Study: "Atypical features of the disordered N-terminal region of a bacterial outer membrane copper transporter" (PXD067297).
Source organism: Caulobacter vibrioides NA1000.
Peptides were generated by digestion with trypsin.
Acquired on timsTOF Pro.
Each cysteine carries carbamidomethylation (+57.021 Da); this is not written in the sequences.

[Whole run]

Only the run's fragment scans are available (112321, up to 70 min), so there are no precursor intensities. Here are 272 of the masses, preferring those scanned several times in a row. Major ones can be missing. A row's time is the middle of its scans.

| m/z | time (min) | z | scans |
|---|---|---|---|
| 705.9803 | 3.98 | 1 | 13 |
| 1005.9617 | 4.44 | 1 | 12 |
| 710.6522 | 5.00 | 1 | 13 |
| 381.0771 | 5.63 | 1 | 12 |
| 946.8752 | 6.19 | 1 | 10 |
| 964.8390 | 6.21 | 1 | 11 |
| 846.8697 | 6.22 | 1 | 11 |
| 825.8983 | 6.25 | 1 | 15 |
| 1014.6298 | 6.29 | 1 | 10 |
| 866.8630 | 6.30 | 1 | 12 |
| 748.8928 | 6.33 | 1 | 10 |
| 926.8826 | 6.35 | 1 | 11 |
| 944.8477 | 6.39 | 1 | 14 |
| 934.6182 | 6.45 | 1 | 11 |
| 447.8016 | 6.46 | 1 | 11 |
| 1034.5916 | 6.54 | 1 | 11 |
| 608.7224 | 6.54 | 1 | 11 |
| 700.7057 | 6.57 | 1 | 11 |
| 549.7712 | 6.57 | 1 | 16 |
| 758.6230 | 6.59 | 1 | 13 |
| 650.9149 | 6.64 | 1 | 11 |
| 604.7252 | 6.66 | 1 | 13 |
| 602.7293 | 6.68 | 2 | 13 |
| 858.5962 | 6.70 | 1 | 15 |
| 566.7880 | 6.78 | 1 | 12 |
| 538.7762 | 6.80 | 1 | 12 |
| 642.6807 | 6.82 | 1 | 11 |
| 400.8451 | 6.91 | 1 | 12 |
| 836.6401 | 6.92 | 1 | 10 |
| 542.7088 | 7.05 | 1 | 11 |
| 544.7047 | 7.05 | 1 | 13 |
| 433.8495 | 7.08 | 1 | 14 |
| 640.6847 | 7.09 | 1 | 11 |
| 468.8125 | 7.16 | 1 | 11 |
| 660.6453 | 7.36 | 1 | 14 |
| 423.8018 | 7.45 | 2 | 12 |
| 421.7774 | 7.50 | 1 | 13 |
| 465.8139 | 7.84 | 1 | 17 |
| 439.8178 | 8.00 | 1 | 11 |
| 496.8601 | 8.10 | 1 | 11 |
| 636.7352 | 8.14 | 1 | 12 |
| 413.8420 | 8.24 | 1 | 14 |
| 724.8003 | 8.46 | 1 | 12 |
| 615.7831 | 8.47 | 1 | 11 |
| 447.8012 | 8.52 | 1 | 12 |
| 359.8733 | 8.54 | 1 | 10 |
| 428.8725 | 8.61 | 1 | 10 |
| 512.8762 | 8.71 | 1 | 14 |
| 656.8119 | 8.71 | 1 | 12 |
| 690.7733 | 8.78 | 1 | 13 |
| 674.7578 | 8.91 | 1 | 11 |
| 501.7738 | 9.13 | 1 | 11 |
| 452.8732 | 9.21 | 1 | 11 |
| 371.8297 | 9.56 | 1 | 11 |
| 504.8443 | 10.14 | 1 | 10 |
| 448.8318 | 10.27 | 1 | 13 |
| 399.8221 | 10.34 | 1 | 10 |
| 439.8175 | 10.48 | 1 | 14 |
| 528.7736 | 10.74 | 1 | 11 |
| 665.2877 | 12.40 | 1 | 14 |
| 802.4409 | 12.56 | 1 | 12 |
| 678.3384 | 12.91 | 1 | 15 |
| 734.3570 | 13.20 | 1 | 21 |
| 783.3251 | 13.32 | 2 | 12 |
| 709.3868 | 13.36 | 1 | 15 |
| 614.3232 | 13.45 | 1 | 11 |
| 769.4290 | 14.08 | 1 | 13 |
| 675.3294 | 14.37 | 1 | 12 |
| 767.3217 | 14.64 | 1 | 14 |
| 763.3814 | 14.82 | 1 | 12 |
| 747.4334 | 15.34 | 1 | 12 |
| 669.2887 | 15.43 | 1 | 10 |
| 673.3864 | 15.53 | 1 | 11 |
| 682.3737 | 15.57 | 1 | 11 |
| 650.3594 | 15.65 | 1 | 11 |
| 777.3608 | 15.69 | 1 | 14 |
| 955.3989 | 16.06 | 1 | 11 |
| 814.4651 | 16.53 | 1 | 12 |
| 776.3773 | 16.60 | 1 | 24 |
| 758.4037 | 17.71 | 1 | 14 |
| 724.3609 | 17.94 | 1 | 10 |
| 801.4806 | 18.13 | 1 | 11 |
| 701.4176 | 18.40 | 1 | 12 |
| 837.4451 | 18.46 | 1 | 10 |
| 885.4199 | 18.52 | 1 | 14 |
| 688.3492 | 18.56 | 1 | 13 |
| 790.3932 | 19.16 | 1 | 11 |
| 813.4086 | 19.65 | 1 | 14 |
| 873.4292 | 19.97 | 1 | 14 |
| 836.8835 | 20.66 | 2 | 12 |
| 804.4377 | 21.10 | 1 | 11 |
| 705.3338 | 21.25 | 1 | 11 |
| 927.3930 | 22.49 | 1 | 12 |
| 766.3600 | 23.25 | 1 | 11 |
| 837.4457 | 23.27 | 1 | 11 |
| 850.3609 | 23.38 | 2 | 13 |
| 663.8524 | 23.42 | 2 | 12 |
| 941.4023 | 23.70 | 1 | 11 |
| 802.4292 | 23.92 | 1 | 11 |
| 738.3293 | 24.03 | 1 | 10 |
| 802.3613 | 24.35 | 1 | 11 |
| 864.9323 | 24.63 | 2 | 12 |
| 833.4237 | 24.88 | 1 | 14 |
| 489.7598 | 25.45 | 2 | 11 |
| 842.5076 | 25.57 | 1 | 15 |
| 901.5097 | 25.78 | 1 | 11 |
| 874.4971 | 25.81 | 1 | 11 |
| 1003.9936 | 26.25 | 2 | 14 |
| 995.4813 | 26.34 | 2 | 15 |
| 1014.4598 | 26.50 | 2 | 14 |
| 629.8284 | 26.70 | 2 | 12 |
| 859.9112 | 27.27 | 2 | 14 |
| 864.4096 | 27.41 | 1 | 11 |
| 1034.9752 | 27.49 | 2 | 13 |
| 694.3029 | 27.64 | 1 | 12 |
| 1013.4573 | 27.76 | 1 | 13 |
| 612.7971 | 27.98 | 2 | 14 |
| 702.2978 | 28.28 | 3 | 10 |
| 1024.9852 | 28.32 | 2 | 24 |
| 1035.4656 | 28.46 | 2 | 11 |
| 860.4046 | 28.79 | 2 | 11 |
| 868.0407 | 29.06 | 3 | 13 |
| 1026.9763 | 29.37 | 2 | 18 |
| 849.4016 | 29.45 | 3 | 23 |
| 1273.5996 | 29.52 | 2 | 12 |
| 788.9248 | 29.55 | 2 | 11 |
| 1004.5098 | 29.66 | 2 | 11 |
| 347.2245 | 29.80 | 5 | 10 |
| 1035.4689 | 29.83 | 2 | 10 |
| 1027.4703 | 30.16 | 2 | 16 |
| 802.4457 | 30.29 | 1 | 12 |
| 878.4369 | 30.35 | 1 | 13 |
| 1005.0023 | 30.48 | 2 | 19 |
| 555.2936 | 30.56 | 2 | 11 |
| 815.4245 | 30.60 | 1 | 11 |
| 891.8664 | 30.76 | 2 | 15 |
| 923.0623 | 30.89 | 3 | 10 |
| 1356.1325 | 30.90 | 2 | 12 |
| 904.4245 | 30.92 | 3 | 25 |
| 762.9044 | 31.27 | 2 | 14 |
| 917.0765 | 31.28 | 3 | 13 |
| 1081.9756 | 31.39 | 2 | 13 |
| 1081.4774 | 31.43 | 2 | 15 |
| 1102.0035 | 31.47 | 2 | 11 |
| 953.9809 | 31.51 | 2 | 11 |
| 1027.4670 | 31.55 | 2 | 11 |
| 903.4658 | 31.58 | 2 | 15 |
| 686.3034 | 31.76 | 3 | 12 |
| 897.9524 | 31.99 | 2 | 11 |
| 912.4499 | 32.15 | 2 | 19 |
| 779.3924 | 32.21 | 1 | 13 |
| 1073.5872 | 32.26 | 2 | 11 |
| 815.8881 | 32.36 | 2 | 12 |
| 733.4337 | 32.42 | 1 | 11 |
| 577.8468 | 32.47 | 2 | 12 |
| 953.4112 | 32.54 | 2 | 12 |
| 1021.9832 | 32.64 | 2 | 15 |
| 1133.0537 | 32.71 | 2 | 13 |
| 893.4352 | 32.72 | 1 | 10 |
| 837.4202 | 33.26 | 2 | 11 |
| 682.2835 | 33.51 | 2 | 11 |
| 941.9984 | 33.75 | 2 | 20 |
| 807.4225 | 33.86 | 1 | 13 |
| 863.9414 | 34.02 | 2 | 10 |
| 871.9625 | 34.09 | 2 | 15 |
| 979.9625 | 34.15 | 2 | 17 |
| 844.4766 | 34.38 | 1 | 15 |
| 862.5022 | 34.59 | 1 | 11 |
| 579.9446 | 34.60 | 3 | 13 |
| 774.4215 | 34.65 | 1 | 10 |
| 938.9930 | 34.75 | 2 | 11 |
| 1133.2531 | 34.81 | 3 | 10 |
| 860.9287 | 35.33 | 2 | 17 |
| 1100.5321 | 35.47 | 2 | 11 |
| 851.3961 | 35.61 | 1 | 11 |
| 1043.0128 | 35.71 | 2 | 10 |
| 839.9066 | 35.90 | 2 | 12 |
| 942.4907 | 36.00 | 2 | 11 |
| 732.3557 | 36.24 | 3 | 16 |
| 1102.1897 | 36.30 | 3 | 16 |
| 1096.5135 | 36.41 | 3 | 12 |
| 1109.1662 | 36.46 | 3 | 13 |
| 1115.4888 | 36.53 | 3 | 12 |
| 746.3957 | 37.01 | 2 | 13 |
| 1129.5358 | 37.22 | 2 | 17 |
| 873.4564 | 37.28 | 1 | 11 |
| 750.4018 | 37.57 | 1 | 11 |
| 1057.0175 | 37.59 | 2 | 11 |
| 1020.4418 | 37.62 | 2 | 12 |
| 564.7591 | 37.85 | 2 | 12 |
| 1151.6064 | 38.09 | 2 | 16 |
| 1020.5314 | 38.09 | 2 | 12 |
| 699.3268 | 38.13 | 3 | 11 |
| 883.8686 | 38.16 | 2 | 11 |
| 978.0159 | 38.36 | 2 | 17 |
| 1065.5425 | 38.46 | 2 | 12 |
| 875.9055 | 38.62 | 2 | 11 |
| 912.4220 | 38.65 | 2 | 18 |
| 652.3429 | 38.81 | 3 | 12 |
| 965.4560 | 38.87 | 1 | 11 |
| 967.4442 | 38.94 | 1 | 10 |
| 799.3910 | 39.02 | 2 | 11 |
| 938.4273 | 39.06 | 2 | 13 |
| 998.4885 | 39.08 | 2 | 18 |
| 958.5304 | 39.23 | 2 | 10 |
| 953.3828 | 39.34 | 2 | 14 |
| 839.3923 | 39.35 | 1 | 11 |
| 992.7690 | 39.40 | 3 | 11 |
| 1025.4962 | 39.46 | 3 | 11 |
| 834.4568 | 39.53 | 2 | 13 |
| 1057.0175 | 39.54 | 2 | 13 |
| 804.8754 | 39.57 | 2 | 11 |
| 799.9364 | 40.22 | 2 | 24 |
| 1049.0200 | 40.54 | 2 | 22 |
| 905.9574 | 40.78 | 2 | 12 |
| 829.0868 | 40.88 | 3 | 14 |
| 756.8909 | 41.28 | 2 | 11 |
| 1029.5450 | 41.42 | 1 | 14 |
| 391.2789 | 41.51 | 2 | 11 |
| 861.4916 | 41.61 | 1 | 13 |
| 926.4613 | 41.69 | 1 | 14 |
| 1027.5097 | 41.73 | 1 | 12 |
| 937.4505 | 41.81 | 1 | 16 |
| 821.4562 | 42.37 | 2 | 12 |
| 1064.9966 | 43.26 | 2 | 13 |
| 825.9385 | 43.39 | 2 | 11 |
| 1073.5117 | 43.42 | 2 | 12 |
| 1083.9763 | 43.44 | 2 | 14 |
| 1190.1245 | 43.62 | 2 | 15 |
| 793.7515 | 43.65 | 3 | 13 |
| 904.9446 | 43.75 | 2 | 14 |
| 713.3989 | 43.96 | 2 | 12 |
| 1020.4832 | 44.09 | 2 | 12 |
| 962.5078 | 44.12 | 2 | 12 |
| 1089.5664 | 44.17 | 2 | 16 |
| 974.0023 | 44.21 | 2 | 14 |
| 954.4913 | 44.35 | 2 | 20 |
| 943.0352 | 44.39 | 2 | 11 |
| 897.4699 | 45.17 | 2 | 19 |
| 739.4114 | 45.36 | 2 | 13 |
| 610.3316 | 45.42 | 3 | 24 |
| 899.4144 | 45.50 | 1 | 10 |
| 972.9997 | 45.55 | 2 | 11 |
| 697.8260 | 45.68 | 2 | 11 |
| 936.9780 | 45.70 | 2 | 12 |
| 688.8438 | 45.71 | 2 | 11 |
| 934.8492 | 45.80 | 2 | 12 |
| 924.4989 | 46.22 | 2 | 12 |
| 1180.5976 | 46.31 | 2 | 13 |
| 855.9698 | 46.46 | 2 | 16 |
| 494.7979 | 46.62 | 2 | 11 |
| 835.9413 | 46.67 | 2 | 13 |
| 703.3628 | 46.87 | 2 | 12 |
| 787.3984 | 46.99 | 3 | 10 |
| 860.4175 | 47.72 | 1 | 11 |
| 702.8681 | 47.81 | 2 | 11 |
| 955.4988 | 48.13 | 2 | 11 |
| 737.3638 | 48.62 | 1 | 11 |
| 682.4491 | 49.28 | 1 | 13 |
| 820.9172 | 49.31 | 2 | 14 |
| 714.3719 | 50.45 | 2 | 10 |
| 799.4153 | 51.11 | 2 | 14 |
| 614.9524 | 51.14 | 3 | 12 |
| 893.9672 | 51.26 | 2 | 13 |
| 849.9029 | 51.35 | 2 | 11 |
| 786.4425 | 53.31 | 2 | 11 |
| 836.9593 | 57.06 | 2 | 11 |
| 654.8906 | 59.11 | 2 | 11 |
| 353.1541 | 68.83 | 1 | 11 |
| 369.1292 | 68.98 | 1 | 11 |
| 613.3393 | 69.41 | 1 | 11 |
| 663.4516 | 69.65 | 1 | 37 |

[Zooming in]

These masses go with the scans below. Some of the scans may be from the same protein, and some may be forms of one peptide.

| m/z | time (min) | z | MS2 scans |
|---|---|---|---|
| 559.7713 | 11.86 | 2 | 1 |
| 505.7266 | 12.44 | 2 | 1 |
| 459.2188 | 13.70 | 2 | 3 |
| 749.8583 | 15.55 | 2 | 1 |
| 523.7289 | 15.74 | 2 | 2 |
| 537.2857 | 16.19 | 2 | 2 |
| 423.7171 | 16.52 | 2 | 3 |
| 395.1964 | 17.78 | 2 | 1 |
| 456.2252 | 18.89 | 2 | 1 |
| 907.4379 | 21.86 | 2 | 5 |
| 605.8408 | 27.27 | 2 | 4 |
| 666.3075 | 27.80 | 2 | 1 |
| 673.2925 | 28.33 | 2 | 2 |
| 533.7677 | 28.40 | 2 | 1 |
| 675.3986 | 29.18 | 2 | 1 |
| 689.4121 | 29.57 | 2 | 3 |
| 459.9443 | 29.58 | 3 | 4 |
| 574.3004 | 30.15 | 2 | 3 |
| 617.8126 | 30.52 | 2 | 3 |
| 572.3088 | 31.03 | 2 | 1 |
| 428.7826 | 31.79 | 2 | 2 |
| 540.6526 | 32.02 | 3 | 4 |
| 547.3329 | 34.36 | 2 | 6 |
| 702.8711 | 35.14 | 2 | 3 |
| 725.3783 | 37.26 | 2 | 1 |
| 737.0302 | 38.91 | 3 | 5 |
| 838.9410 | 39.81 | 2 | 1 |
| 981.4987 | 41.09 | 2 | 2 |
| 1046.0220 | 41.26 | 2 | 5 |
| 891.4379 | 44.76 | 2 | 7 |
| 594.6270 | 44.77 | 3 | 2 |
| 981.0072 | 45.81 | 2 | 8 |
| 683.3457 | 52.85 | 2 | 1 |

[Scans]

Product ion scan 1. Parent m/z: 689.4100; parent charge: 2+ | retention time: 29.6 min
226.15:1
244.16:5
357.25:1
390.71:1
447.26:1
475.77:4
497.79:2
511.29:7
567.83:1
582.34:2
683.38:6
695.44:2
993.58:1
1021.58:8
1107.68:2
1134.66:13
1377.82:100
Call: GARPTVTPLGAIPK, probability 90%
Protein: TonB-dependent receptor (CCNA_03023, A0A0H3CAJ6)
Labelled peaks:
y2+	244.16
y3+	357.25
y7+	695.44
b6+	582.34
b7+	683.38
b9++	447.26
b10++	475.77
b11+	1021.58
b11++	511.29
b12+	1134.66
b12++	567.83
a11+	993.58
precursor+	1377.82

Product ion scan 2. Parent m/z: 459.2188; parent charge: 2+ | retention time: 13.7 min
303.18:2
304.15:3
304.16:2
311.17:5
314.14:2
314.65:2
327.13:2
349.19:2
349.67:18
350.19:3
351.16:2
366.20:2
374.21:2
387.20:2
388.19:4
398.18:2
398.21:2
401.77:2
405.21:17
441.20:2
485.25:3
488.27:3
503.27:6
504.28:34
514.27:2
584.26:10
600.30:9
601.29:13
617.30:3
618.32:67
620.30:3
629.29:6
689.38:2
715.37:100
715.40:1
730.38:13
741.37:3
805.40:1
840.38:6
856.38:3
Call: SDPNVTER, probability 99%
Protein: TonB-dependent receptor (CCNA_03023, A0A0H3CAJ6)
Labelled peaks:
y2+	304.16
y3+	405.21
y4+	504.28
y5+	618.32
y6+	715.37
y3-H2O+	387.20
y3-NH3+	388.19
y5-H2O+	600.30
y5-NH3+	601.29
y6-H2O++	349.19
y6-NH3++	349.67
internal-PNV	311.17
internal-DPN	327.13

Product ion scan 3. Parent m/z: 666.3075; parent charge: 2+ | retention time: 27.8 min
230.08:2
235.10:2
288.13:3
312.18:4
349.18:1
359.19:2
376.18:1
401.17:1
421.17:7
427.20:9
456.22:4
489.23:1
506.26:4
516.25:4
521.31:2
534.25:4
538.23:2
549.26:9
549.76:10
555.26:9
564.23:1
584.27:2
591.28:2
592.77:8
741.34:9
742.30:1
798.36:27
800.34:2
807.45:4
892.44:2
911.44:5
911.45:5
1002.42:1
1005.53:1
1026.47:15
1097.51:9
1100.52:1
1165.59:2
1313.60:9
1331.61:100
Call: FSADLGWQDHR, probability 99%
Protein: TonB-dependent receptor (CCNA_03023, A0A0H3CAJ6)
Labelled peaks:
y2+	312.18
y3+	427.20
y4+	555.26
y5+	741.34
y6+	798.36
y7+	911.44
y7++	456.22
y8+	1026.47
y9+	1097.51
y9++	549.26
y10++	592.77
b4+	421.17
b5+	534.25
b6+	591.28
y4-NH3+	538.23
b3-H2O+	288.13
b5-H2O+	516.25
b9-H2O+	1002.42
a5+	506.26
precursor+	1331.61

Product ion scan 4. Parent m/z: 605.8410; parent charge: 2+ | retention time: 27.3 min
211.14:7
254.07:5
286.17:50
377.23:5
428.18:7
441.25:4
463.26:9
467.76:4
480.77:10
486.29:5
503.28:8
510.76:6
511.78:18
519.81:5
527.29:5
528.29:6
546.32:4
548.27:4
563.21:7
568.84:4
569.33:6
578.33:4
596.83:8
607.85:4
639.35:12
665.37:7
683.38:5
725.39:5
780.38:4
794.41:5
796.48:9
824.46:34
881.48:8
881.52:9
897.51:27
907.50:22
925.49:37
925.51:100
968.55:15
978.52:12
Call: IEGARPTVTPLG, probability 98%
Protein: TonB-dependent receptor (CCNA_03023, A0A0H3CAJ6)
Labelled peaks:
y3+	286.17
y5+	486.29
y10+	968.55
b5+	527.29
b7+	725.39
b8+	824.46
b9+	925.51
b9++	463.26
b10++	511.78
y6-H2O+	569.33
b9-H2O+	907.50
a9+	897.51
precursor-H2O++	596.83

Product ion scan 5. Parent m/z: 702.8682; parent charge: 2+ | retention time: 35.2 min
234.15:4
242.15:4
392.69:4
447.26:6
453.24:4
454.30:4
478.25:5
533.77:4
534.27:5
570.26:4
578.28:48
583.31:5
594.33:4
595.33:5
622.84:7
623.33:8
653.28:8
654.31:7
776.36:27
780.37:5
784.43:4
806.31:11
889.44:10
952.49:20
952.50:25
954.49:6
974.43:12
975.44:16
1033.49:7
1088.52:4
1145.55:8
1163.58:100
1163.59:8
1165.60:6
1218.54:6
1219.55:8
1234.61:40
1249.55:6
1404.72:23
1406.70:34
Call: VAAPNPNFFVGGSK, probability 99%
Protein: TonB-dependent receptor (CCNA_03023, A0A0H3CAJ6)
Labelled peaks:
y2+	234.15
y5+	447.26
y6+	594.33
y9+	952.49
y10++	533.77
y11+	1163.58
y12+	1234.61
b3+	242.15
b5+	453.24
y11-H2O+	1145.55
precursor+	1404.72
internal-PNPNF	570.26
y10++ M+1	534.27

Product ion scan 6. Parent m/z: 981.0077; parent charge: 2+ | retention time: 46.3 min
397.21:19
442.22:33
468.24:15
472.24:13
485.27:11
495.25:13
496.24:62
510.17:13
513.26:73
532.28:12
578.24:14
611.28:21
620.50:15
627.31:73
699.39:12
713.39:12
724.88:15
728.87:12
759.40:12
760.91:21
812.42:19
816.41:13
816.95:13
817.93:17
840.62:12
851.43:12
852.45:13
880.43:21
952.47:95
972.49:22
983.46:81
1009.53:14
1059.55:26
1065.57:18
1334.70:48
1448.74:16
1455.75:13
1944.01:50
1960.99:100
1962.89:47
Call: DNVLANPTALANGTLSAYR, probability 90%
Protein: TonB-dependent receptor (CCNA_03023, A0A0H3CAJ6)
Labelled peaks:
y4+	496.24
y9+	952.47
y10+	1065.57
y13+	1334.70
y14+	1448.74
y14++	724.88
y16++	816.95
b4+	442.22
b5+	513.26
b6+	627.31
b10+	1009.53
b5-H2O+	495.25
a5+	485.27
precursor-NH3++	972.49
precursor+	1960.99

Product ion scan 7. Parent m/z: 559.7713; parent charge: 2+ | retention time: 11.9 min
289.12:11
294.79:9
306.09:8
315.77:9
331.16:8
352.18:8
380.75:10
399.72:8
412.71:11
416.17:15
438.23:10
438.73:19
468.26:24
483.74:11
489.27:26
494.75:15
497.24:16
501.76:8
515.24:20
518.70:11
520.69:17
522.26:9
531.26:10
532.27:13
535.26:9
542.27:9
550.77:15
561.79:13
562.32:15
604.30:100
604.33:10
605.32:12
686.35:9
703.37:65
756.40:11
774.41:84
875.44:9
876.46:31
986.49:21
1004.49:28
Call: GGETAVDGEKR, probability 99%
Protein: TonB-dependent receptor (CCNA_03023, A0A0H3CAJ6)
Labelled peaks:
y4+	489.27
y5+	604.30
y6+	703.37
y6++	352.18
y7+	774.41
y8+	875.44
y8++	438.23
y9+	1004.49
y10++	531.26
b5+	416.17
b6+	515.24
y6-NH3+	686.35
y7-H2O+	756.40
y9-H2O+	986.49
y10-H2O++	522.26
b6-H2O+	497.24
precursor-H2O++	550.77

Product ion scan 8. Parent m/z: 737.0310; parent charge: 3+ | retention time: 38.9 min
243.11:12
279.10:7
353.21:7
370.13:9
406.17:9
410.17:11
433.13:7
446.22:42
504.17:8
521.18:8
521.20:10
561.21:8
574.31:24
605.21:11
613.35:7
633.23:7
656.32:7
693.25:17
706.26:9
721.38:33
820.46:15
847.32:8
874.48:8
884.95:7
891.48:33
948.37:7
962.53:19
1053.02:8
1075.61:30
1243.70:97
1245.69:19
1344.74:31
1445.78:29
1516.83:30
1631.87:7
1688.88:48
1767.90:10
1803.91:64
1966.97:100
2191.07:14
Call: NGAYDGDATTPALAAVFKPSDK, probability 99%
Protein: TonB-dependent receptor (CCNA_03023, A0A0H3CAJ6)
Labelled peaks:
y4+	446.22
y5+	574.31
y6+	721.38
y7+	820.46
y8+	891.48
y9+	962.53
y10+	1075.61
y12+	1243.70
y13+	1344.74
y14+	1445.78
y15+	1516.83
y16+	1631.87
y17+	1688.88
y18+	1803.91
y19+	1966.97
b3+	243.11
b4+	406.17
b5+	521.20
b7+	693.25
y8-NH3+	874.48
y12-H2O++	613.35
b5-NH3+	504.17
b9-H2O+	847.32
b10-H2O+	948.37
internal-YD	279.10

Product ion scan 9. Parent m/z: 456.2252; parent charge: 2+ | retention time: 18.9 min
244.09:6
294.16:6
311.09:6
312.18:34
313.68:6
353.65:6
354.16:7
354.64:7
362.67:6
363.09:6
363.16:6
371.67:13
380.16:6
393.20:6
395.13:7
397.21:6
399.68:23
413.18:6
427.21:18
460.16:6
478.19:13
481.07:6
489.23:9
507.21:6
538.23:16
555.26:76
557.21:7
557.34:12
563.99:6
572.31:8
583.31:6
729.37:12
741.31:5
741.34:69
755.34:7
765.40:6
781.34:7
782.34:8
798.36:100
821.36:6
Against scan 3, this peptide measures about 420.16 Da lighter. The peaks in common include that scan's y2+, y3+, y4+, y5+ and y6+.
Call: LGWQDHR, probability 99%
Protein: TonB-dependent receptor (CCNA_03023, A0A0H3CAJ6)
Labelled peaks:
y2+	312.18
y3+	427.21
y4+	555.26
y5+	741.34
y6+	798.36
y6++	399.68
y4-NH3+	538.23
y5-NH3++	362.67
y6-NH3+	781.34

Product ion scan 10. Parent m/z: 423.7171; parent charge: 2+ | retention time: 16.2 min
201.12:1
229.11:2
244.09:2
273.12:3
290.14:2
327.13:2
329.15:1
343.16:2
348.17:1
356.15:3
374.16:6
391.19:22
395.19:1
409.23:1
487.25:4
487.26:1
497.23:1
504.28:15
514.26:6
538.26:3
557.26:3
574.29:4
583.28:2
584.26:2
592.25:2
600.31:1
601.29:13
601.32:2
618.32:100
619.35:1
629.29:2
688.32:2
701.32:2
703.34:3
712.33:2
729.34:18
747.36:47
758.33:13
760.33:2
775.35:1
Call: VENLTDR, probability 99%
Protein: TonB-dependent receptor (CCNA_03023, A0A0H3CAJ6)
Labelled peaks:
y2+	290.14
y3+	391.19
y4+	504.28
y5+	618.32
y6+	747.36
b2+	229.11
b3+	343.16
y2-NH3+	273.12
y3-NH3+	374.16
y4-NH3+	487.25
y5-H2O+	600.31
y5-NH3+	601.29
y6-H2O+	729.34
a2+	201.12
internal-EN	244.09

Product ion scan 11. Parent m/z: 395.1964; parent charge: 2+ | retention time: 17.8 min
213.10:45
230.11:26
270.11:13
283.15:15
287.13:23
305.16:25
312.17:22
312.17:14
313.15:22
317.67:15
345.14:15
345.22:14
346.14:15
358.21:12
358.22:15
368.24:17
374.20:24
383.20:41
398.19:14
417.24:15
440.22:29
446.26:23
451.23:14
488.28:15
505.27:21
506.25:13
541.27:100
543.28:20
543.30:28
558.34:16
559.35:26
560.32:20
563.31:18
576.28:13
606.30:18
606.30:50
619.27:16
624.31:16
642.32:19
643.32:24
Call: FTTGAVGH, probability 99%
Protein: TonB-dependent receptor (CCNA_03023, A0A0H3CAJ6)
Labelled peaks:
y2+	213.10
y3+	312.17
y4+	383.20
y5+	440.22
y6+	541.27
y7+	642.32
y7-H2O+	624.31

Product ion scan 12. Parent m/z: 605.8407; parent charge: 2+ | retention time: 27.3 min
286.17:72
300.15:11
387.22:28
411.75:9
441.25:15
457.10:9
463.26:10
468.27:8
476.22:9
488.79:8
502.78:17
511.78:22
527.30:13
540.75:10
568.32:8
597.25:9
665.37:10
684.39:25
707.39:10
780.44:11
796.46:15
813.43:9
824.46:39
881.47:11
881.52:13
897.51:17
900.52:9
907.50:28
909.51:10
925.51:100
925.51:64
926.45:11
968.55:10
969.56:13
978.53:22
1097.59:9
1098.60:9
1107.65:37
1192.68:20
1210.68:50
The same precursor as scan 4 and at about the same time. Recurring here: scan 4's b8+, b9+, b9++, b10++, y3+ and y10+.
Call: IEGARPTVTPLG, probability 99%
Protein: TonB-dependent receptor (CCNA_03023, A0A0H3CAJ6)
Labelled peaks:
y3+	286.17
y4+	387.22
y7+	684.39
y10+	968.55
y11+	1097.59
b3+	300.15
b8+	824.46
b9+	925.51
b9++	463.26
b10++	511.78
b11++	568.32
b9-H2O+	907.50
b10-H2O++	502.78
a8+	796.46
a9+	897.51
y11+ M+1	1098.60

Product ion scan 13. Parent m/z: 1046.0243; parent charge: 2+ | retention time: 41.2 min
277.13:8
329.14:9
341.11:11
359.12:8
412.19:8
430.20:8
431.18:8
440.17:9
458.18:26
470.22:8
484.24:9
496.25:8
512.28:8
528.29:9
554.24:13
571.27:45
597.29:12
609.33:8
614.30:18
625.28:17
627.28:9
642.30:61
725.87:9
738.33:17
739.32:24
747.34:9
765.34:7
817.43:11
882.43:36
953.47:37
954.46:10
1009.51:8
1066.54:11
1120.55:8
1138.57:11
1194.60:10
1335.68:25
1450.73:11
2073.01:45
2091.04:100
Call: EDNVLANPTALADGTLSAYR, probability 99%
Protein: TonB-dependent receptor (CCNA_03023, A0A0H3CAJ6) (or a close relative)
Labelled peaks:
y4+	496.25
y5+	609.33
y8+	882.43
y9+	953.47
y10+	1066.54
y13+	1335.68
y16++	817.43
b3+	359.12
b4+	458.18
b5+	571.27
b6+	642.30
b9+	954.46
b11+	1138.57
b3-H2O+	341.11
b4-H2O+	440.17
b5-NH3+	554.24
b6-NH3+	625.28
b7-H2O+	738.33
b7-NH3+	739.32
b11-H2O+	1120.55
internal-DNV	329.14

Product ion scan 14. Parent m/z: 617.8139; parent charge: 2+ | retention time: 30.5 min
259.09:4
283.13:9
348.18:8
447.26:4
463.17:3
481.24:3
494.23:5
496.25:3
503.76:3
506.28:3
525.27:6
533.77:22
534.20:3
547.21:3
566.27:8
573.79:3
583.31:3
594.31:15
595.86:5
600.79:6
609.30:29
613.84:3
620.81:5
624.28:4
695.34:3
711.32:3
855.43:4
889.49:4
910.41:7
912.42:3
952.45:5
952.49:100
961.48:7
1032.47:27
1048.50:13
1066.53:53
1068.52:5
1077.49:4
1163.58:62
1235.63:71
Against scan 5, this peptide measures about 170.11 Da lighter. The peaks in common include that scan's y9+, y10++ and y11+.
Call: APNPNFFVGGSK, probability 99%
Protein: TonB-dependent receptor (CCNA_03023, A0A0H3CAJ6)
Labelled peaks:
y4+	348.18
y6+	594.31
y8+	855.43
y9+	952.49
y10+	1066.53
y10++	533.77
y11+	1163.58
b5+	494.23
y11-NH3++	573.79
b6-NH3+	624.28
precursor-NH3++	609.30

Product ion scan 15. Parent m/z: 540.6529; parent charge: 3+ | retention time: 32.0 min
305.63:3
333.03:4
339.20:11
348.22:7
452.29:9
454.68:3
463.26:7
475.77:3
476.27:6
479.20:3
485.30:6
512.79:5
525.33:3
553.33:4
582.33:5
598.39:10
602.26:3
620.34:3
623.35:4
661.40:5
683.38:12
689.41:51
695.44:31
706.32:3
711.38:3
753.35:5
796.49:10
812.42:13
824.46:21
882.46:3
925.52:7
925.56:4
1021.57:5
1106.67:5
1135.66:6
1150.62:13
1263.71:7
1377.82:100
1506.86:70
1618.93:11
Against scan 1, the neutral mass is about 242.13 Da heavier. The peaks in common include scan 1's y7+. Moved by the same mass: scan 1's b6+ to 824.46 (b8+ here), b7+ to 925.52 (b9+ here), b11+ to 1263.71 (b13+ here).
Call: IEGARPTVTPLGAIPK, probability 90%
Protein: TonB-dependent receptor (CCNA_03023, A0A0H3CAJ6)
Labelled peaks:
y5+	485.30
y6+	598.39
y7+	695.44
y7++	348.22
y8+	796.49
y14+	1377.82
y14++	689.41
y15+	1506.86
b8+	824.46
b9+	925.52
b9++	463.26
b11+	1135.66
b13+	1263.71
b13-H2O++	623.35
internal-PLGA	339.20
internal-PLGAI	452.29

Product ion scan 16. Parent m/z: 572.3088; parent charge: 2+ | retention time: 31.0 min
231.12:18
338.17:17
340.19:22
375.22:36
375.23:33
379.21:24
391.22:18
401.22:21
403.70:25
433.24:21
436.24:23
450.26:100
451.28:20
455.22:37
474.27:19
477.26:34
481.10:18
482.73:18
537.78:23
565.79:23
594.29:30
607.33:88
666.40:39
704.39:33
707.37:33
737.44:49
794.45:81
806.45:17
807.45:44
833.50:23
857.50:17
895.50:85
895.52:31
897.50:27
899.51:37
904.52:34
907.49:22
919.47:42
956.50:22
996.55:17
Against scan 11, this peptide measures about 354.22 Da heavier. Moved by the same mass: that scan's y3+ to 666.40 (y7+ here), y4+ to 737.44 (y8+ here), y5+ to 794.45 (y9+ here), y6+ to 895.50 (y10+ here), y7+ to 996.55 (y11+ here).
Call: FTTGAVGHALVA, probability 85% or another sequence or form, probability 15%
Protein: TonB-dependent receptor (CCNA_03023, A0A0H3CAJ6)
Labelled peaks:
y7+	666.40
y8+	737.44
y9+	794.45
y10+	895.50
y11+	996.55
b2-H2O+	231.12
internal-GHAL	379.21

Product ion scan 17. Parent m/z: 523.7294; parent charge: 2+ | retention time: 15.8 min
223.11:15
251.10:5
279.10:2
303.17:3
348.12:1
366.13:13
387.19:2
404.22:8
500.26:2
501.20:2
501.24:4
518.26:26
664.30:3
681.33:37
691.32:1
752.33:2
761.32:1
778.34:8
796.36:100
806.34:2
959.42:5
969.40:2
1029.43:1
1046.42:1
Call: SYDYNTGAR, probability 99%
Protein: TonB-dependent receptor (CCNA_03023, A0A0H3CAJ6)
Labelled peaks:
y3+	303.17
y4+	404.22
y5+	518.26
y6+	681.33
y7+	796.36
y8+	959.42
b2+	251.10
b3+	366.13
y4-NH3+	387.19
y5-H2O+	500.26
y5-NH3+	501.24
y6-NH3+	664.30
y7-H2O+	778.34
b3-H2O+	348.12
a2+	223.11
internal-YD	279.10

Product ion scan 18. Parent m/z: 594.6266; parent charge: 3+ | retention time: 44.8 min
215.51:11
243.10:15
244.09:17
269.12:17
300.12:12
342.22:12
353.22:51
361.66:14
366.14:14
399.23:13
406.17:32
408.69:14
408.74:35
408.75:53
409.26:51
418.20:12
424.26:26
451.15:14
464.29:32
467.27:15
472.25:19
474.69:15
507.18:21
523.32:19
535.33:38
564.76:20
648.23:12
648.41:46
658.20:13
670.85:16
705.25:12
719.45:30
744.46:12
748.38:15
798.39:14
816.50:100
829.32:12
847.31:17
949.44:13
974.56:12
Relative to scan 8, this peptide measures about 427.21 Da lighter. The peaks in common include scan 8's b4+. Moved by the same mass: scan 8's y9+ to 535.33 (y5+ here), y10+ to 648.41 (y6+ here), y12+ to 816.50 (y8+ here).
Call: NGAYDGDATTPALAAVFK, probability 90%
Protein: TonB-dependent receptor (CCNA_03023, A0A0H3CAJ6)
Labelled peaks:
y4+	464.29
y5+	535.33
y6+	648.41
y7+	719.45
y8+	816.50
y8++	408.75
b4+	406.17
b9-H2O+	847.31
internal-PALA	353.22
internal-YDGD	451.15
internal-PALAAV	523.32

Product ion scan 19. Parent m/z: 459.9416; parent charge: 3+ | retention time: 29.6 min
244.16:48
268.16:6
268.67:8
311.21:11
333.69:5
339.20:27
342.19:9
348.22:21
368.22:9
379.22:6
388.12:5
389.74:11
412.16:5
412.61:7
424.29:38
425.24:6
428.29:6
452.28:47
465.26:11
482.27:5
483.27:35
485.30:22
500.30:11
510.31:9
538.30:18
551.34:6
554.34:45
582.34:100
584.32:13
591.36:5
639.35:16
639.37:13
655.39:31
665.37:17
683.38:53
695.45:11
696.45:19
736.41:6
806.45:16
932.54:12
Same neutral mass as scan 1, in a different charge state and at about the same time. The peaks in common include scan 1's b6+, b7+, y2+ and y7+.
Call: GARPTVTPLGAIPK, probability 90%
Protein: TonB-dependent receptor (CCNA_03023, A0A0H3CAJ6)
Labelled peaks:
y2+	244.16
y4+	428.29
y5+	485.30
y7+	695.45
y7++	348.22
b5+	483.27
b6+	582.34
b7+	683.38
b7++	342.19
y8-H2O++	389.74
b5-H2O+	465.26
b7-H2O+	665.37
b10-H2O+	932.54
a6+	554.34
a7+	655.39
internal-PLG	268.16
internal-PLGAI	452.28

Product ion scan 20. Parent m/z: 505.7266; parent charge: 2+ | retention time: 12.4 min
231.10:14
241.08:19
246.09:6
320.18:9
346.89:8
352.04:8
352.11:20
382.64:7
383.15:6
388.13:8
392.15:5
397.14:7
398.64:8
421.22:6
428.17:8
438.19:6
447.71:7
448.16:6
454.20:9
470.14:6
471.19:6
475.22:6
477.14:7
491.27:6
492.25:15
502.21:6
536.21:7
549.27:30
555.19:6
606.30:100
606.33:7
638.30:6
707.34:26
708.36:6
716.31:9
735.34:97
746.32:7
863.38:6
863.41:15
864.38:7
Call: RYTAGGEQE, probability 98%
Protein: TonB-dependent receptor (CCNA_03023, A0A0H3CAJ6)
Labelled peaks:
b3+	421.22
b4+	492.25
b5+	549.27
b6+	606.30
b7+	735.34
b8+	863.41
y3-NH3+	388.13
b4-NH3+	475.22
a7+	707.34

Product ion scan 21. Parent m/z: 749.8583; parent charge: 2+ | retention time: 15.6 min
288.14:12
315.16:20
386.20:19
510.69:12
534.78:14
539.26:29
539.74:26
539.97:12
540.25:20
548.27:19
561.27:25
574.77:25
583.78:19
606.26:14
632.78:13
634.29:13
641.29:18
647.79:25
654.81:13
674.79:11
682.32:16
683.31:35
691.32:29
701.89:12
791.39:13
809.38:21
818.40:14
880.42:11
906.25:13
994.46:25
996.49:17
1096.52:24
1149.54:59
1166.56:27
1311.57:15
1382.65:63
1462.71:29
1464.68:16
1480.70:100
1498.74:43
Call: AVHTGSQQANTANTV, probability 99%
Protein: TonB-dependent receptor (CCNA_03023, A0A0H3CAJ6)
Labelled peaks:
y8+	818.40
b8+	809.38
b9+	880.42
b10+	994.46
b11++	548.27
b12+	1166.56
b12++	583.78
b14++	691.32
y3-H2O+	315.16
y4-H2O+	386.20
y13-NH3+	1311.57
b8-H2O+	791.39
b11-H2O++	539.26
b11-NH3++	539.74
b12-NH3+	1149.54
b12-H2O++	574.77
b14-H2O++	682.32

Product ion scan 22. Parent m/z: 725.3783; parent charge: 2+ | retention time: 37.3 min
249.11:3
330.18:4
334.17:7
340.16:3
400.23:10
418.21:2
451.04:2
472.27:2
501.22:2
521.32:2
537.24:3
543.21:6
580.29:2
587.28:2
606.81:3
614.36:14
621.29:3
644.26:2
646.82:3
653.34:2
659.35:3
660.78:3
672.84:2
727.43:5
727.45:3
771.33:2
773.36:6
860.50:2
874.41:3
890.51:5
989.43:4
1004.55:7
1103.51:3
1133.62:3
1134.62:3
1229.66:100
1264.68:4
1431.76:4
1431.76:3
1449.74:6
Call: GYPGANYLTLGAPR, probability 90%
Protein: TonB-dependent receptor (CCNA_03023, A0A0H3CAJ6)
Labelled peaks:
y4+	400.23
y6+	614.36
y7+	727.45
y8+	890.51
y9+	1004.55
y12+	1229.66
b6-NH3+	543.21
precursor+	1449.74

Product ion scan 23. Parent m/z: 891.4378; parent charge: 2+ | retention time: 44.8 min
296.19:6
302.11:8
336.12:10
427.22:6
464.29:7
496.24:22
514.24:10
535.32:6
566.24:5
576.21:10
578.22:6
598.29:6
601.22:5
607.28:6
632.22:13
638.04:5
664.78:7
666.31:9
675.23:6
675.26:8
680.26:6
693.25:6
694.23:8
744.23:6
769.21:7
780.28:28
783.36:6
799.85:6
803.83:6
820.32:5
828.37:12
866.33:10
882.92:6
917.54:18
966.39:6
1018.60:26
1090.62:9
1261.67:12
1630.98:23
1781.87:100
Against scan 8, this peptide measures about 427.21 Da lighter. The peaks in common include that scan's b7+. Shifted by that mass: that scan's y8+ to 464.29 (y4+ here), y9+ to 535.32 (y5+ here), y13+ to 917.54 (y9+ here), y17+ to 1261.67 (y13+ here).
Call: NGAYDGDATTPALAAVFK, probability 90%
Protein: TonB-dependent receptor (CCNA_03023, A0A0H3CAJ6)
Labelled peaks:
y4+	464.29
y5+	535.32
y9+	917.54
y10+	1018.60
y13+	1261.67
b6+	578.22
b7+	693.25
b10+	966.39
b7-H2O+	675.23
precursor-NH3++	882.92
precursor+	1781.87
internal-YDG	336.12

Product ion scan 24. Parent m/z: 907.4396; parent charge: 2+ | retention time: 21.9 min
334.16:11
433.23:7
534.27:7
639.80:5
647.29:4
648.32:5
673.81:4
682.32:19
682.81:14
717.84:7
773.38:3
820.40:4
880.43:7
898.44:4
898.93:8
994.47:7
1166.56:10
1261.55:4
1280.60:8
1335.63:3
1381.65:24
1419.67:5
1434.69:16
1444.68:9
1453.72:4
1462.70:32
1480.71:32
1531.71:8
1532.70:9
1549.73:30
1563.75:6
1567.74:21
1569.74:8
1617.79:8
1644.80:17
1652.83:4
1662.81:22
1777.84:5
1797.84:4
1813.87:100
Against scan 21, this peptide measures about 315.16 Da heavier. Recurring here: that scan's b9+, b10+ and b12+.
Call: AVHTGSQQANTANTVSLD, probability 90%
Protein: TonB-dependent receptor (CCNA_03023, A0A0H3CAJ6)
Labelled peaks:
y3+	334.16
y4+	433.23
y5+	534.27
y6+	648.32
y8+	820.40
b9+	880.43
b10+	994.47
b12+	1166.56
b13+	1280.60
b14+	1381.65
b15+	1480.71
b16+	1567.74
b14-H2O++	682.32
b14-NH3++	682.81
b15-H2O+	1462.70
b16-H2O+	1549.73
b17-H2O+	1662.81
precursor-H2O++	898.44
precursor-NH3++	898.93
precursor+	1813.87

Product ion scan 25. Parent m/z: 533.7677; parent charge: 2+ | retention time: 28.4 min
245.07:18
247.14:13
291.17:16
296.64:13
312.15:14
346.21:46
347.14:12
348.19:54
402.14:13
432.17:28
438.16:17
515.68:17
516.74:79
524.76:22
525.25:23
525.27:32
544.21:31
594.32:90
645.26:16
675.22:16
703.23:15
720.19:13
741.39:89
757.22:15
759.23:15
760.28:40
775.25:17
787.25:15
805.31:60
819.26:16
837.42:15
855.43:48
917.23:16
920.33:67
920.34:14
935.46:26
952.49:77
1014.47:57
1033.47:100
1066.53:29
Compared with scan 14, the neutral mass is about 168.09 Da lighter. Recurring here: that scan's y4+, y6+, y8+ and y9+.
Call: NPNFFVGGSK, probability 99%
Protein: TonB-dependent receptor (CCNA_03023, A0A0H3CAJ6)
Labelled peaks:
y3+	291.17
y4+	348.19
y6+	594.32
y7+	741.39
y8+	855.43
y9+	952.49
y8-H2O+	837.42
y9-NH3+	935.46
precursor-H2O++	524.76
precursor-NH3++	525.25
precursor+	1066.53

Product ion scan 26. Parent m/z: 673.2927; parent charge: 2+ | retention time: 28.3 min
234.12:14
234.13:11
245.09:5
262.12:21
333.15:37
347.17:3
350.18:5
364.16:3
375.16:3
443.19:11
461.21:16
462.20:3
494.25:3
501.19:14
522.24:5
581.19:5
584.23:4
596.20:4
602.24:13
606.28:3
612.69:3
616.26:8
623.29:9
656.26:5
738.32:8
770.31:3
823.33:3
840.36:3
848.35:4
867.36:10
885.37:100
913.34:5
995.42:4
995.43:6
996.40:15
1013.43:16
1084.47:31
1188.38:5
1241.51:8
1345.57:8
Call: NFAQPWTHTDE, probability 99%
Protein: TonB-dependent receptor (CCNA_03023, A0A0H3CAJ6)
Labelled peaks:
y4+	501.19
y5+	602.24
y7+	885.37
y7++	443.19
y8+	1013.43
y9+	1084.47
y10++	616.26
b2+	262.12
b3+	333.15
b4+	461.21
y5-H2O+	584.23
y6-H2O+	770.31
y7-H2O+	867.36
y8-H2O+	995.42
y8-NH3+	996.40
b2-NH3+	245.09
a2+	234.12
precursor+	1345.57
internal-FAQ	347.17
internal-PWTH	522.24
internal-PWTHT	623.29
internal-PWTHTD	738.32

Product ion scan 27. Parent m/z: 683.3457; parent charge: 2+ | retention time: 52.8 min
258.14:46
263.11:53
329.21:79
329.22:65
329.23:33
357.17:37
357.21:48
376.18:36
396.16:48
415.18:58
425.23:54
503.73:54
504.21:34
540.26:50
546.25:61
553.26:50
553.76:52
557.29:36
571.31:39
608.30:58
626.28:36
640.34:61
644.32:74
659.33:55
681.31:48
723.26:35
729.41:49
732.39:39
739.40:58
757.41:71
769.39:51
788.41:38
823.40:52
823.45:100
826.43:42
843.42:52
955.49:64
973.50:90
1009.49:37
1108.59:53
Call: SVAVADTLSFLNE, probability 80% or another sequence or form, probability 20%
Protein: TonB-dependent receptor (CCNA_03023, A0A0H3CAJ6), if the peptide is right
Labelled peaks:
y7+	823.40
b3+	258.14
b4+	357.21
b7+	644.32
b8+	757.41
y3-H2O+	357.17
b8-H2O+	739.40
b9-H2O+	826.43
b10-H2O+	973.50
a8+	729.41

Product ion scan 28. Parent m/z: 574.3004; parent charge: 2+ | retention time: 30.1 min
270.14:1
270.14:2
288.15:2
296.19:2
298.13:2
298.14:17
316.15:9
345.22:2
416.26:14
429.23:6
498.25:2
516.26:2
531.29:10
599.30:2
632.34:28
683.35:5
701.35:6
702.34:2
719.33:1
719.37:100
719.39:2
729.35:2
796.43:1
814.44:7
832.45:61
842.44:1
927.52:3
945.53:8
Call: DSILSTDAGLR, probability 99%
Protein: TonB-dependent receptor (CCNA_03023, A0A0H3CAJ6)
Labelled peaks:
y3+	345.22
y4+	416.26
y5+	531.29
y6+	632.34
y7+	719.37
y8+	832.45
y9+	945.53
b3+	316.15
b4+	429.23
b5+	516.26
y7-H2O+	701.35
y7-NH3+	702.34
y8-H2O+	814.44
y9-H2O+	927.52
b3-H2O+	298.14
b5-H2O+	498.25
b6-H2O+	599.30
a3+	288.15

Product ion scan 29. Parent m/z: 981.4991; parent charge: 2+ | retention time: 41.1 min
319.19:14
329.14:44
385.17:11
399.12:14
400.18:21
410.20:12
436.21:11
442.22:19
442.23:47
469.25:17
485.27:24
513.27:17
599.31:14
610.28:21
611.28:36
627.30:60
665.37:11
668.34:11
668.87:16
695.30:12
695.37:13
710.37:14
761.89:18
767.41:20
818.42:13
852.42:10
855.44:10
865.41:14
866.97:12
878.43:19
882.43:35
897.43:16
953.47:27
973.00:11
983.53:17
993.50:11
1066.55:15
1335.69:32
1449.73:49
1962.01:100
Compared with scan 13, the neutral mass is about 129.05 Da lighter. The peaks in common include that scan's y8+, y9+, y10+ and y13+. Moved by the same mass: scan 13's b4+ to 329.14 (b3+ here), b5+ to 442.23 (b4+ here), b6+ to 513.27 (b5+ here).
Call: DNVLANPTALADGTLSAYR, probability 99%
Protein: TonB-dependent receptor (CCNA_03023, A0A0H3CAJ6) (or a close relative)
Labelled peaks:
y6+	710.37
y7+	767.41
y8+	882.43
y9+	953.47
y10+	1066.55
y13+	1335.69
y13++	668.34
y14+	1449.73
y17++	866.97
b3+	329.14
b4+	442.23
b5+	513.27
b6+	627.30
y8-NH3+	865.41
b6-NH3+	610.28
b9-H2O+	878.43
a5+	485.27
precursor-NH3++	973.00

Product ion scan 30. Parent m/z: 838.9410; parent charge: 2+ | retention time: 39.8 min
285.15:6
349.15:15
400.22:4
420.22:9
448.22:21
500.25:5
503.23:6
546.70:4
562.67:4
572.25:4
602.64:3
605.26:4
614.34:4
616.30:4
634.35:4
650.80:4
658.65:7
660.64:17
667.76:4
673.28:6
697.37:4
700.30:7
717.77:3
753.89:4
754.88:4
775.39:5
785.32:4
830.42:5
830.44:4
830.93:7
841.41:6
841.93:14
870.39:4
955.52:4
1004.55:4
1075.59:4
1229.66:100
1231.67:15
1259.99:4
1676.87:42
Compared with scan 22, this peptide measures about 227.13 Da heavier. Recurring here: scan 22's y4+, y9+ and y12+.
Call: AVGGYPGANYLTLGAPR, probability 80% or another sequence or form, probability 20%
Protein: TonB-dependent receptor (CCNA_03023, A0A0H3CAJ6), if the peptide is right
Labelled peaks:
y4+	400.22
y9+	1004.55
y10+	1075.59
y12+	1229.66
y15++	753.89
b5+	448.22
a5+	420.22
precursor-NH3++	830.42
precursor+	1676.87
internal-ANY	349.15
internal-PGANY	503.23
precursor-NH3++ M+1	830.93

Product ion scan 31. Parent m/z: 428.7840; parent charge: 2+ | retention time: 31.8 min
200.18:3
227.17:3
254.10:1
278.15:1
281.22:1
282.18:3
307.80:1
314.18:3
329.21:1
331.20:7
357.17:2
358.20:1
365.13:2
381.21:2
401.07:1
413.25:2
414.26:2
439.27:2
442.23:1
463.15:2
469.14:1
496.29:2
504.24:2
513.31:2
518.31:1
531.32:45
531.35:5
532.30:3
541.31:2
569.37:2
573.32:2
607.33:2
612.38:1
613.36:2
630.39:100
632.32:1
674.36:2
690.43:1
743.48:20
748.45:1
Call: LLVTVGVR, probability 99%
Protein: TonB-dependent receptor (CCNA_03023, A0A0H3CAJ6)
Labelled peaks:
y3+	331.20
y5+	531.32
y6+	630.39
y7+	743.48
b2+	227.17
y4-NH3+	413.25
y5-H2O+	513.31
y6-H2O+	612.38
y6-NH3+	613.36

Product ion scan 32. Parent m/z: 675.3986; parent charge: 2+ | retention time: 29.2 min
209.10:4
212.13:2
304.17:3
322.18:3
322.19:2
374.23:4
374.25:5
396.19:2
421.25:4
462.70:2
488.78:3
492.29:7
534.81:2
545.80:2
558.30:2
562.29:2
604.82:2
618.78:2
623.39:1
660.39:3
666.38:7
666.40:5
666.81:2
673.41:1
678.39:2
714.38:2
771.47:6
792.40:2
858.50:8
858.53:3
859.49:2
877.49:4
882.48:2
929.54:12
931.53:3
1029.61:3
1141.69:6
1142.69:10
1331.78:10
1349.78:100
Call: HALVASVAQVNLK, probability 99%
Protein: TonB-dependent receptor (CCNA_03023, A0A0H3CAJ6)
Labelled peaks:
y3+	374.25
y7+	771.47
y8+	858.50
y9+	929.54
y11+	1141.69
b2+	209.10
b3+	322.19
b4+	421.25
b5+	492.29
b7+	678.39
b9+	877.49
b10++	488.78
b11++	545.80
b7-H2O+	660.39
b9-H2O+	859.49
precursor-H2O++	666.40
precursor+	1349.78

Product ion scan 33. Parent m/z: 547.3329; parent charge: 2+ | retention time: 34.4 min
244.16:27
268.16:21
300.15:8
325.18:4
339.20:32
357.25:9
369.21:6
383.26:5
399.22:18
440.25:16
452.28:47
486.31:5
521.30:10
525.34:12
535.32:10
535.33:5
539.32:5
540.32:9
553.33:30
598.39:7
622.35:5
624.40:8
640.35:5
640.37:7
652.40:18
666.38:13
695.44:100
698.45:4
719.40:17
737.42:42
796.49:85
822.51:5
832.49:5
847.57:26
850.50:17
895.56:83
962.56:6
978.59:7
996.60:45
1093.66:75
Against scan 19, the neutral mass is about 284.15 Da lighter. The peaks in common include scan 19's y2+ and y7+. Moved by the same mass: that scan's b7+ to 399.22 (b4+ here).
Call: PTVTPLGAIPK, probability 99%
Protein: TonB-dependent receptor (CCNA_03023, A0A0H3CAJ6)
Labelled peaks:
y2+	244.16
y3+	357.25
y6+	598.39
y7+	695.44
y8+	796.49
y9+	895.56
y10+	996.60
b4+	399.22
b7+	666.38
b8+	737.42
b9+	850.50
y10-H2O+	978.59
b8-H2O+	719.40
b9-H2O+	832.49
a9+	822.51
precursor+	1093.66
internal-PLGA	339.20
internal-PLGAI	452.28

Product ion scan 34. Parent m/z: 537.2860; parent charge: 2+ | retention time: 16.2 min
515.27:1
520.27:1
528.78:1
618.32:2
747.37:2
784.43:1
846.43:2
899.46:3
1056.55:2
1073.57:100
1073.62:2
Call: ARVENLTDR, probability 90%
Protein: TonB-dependent receptor (CCNA_03023, A0A0H3CAJ6)
Labelled peaks:
y5+	618.32
y6+	747.37
y7+	846.43
b7+	784.43
b8+	899.46
precursor-NH3++	528.78
precursor+	1073.57

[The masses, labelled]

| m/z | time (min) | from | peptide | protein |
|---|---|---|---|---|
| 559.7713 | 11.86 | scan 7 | GGETAVDGEKR | TonB-dependent receptor (A0A0H3CAJ6) |
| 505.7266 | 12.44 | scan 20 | RYTAGGEQE | TonB-dependent receptor (A0A0H3CAJ6) |
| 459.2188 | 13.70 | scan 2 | SDPNVTER | TonB-dependent receptor (A0A0H3CAJ6) |
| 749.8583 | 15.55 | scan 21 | AVHTGSQQANTANTV | TonB-dependent receptor (A0A0H3CAJ6) |
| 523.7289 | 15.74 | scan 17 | SYDYNTGAR | TonB-dependent receptor (A0A0H3CAJ6) |
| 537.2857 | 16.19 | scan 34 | ARVENLTDR | TonB-dependent receptor (A0A0H3CAJ6) |
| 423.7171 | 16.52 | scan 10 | VENLTDR | TonB-dependent receptor (A0A0H3CAJ6) |
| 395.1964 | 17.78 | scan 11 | FTTGAVGH | TonB-dependent receptor (A0A0H3CAJ6) |
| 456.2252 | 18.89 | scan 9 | LGWQDHR | TonB-dependent receptor (A0A0H3CAJ6) |
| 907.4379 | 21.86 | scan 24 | AVHTGSQQANTANTVSLD | TonB-dependent receptor (A0A0H3CAJ6) |
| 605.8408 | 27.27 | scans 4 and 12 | IEGARPTVTPLG | TonB-dependent receptor (A0A0H3CAJ6) |
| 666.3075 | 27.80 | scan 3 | FSADLGWQDHR | TonB-dependent receptor (A0A0H3CAJ6) |
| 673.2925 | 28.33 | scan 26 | NFAQPWTHTDE | TonB-dependent receptor (A0A0H3CAJ6) |
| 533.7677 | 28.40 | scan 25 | NPNFFVGGSK | TonB-dependent receptor (A0A0H3CAJ6) |
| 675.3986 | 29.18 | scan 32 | HALVASVAQVNLK | TonB-dependent receptor (A0A0H3CAJ6) |
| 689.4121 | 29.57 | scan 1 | GARPTVTPLGAIPK | TonB-dependent receptor (A0A0H3CAJ6) |
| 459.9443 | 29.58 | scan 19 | GARPTVTPLGAIPK | TonB-dependent receptor (A0A0H3CAJ6) |
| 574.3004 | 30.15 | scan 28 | DSILSTDAGLR | TonB-dependent receptor (A0A0H3CAJ6) |
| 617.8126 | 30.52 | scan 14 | APNPNFFVGGSK | TonB-dependent receptor (A0A0H3CAJ6) |
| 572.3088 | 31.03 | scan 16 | FTTGAVGHALVA | TonB-dependent receptor (A0A0H3CAJ6) |
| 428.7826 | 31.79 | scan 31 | LLVTVGVR | TonB-dependent receptor (A0A0H3CAJ6) |
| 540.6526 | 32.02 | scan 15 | IEGARPTVTPLGAIPK | TonB-dependent receptor (A0A0H3CAJ6) |
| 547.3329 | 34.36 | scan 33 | PTVTPLGAIPK | TonB-dependent receptor (A0A0H3CAJ6) |
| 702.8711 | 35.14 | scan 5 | VAAPNPNFFVGGSK | TonB-dependent receptor (A0A0H3CAJ6) |
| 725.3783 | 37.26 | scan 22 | GYPGANYLTLGAPR | TonB-dependent receptor (A0A0H3CAJ6) |
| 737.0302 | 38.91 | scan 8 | NGAYDGDATTPALAAVFKPSDK | TonB-dependent receptor (A0A0H3CAJ6) |
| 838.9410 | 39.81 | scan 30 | AVGGYPGANYLTLGAPR (uncertain) | TonB-dependent receptor (A0A0H3CAJ6), if the peptide is right |
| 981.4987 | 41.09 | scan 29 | DNVLANPTALADGTLSAYR | TonB-dependent receptor (A0A0H3CAJ6) (or a close relative) |
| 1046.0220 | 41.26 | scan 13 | EDNVLANPTALADGTLSAYR | TonB-dependent receptor (A0A0H3CAJ6) (or a close relative) |
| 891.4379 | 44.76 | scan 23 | NGAYDGDATTPALAAVFK | TonB-dependent receptor (A0A0H3CAJ6) |
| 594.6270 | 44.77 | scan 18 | NGAYDGDATTPALAAVFK | TonB-dependent receptor (A0A0H3CAJ6) |
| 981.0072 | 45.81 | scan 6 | DNVLANPTALANGTLSAYR | TonB-dependent receptor (A0A0H3CAJ6) |
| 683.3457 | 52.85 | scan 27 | SVAVADTLSFLNE (uncertain) | TonB-dependent receptor (A0A0H3CAJ6), if the peptide is right |

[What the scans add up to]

- Scans 1, 2, 3, 4, 5, 6, 7, 8, 9, 10, 11, 12, 13, 14, 15, 16, 17, 18, 19, 20, 21, 22, 23, 24, 25, 26, 28, 29, 31, 32, 33 and 34: 29 peptides of TonB-dependent receptor (CCNA_03023, A0A0H3CAJ6). These scans cover residues 222-232, 250-276, 283-293, 323-342, 349-359, 362-381, 404-425, 444-451, 459-489, 563-571, 641-658, 682-690 and 698-711 of its 721 residues. 2 of the peptides could also come from a close relative. Scans 27 and 30 may belong here too.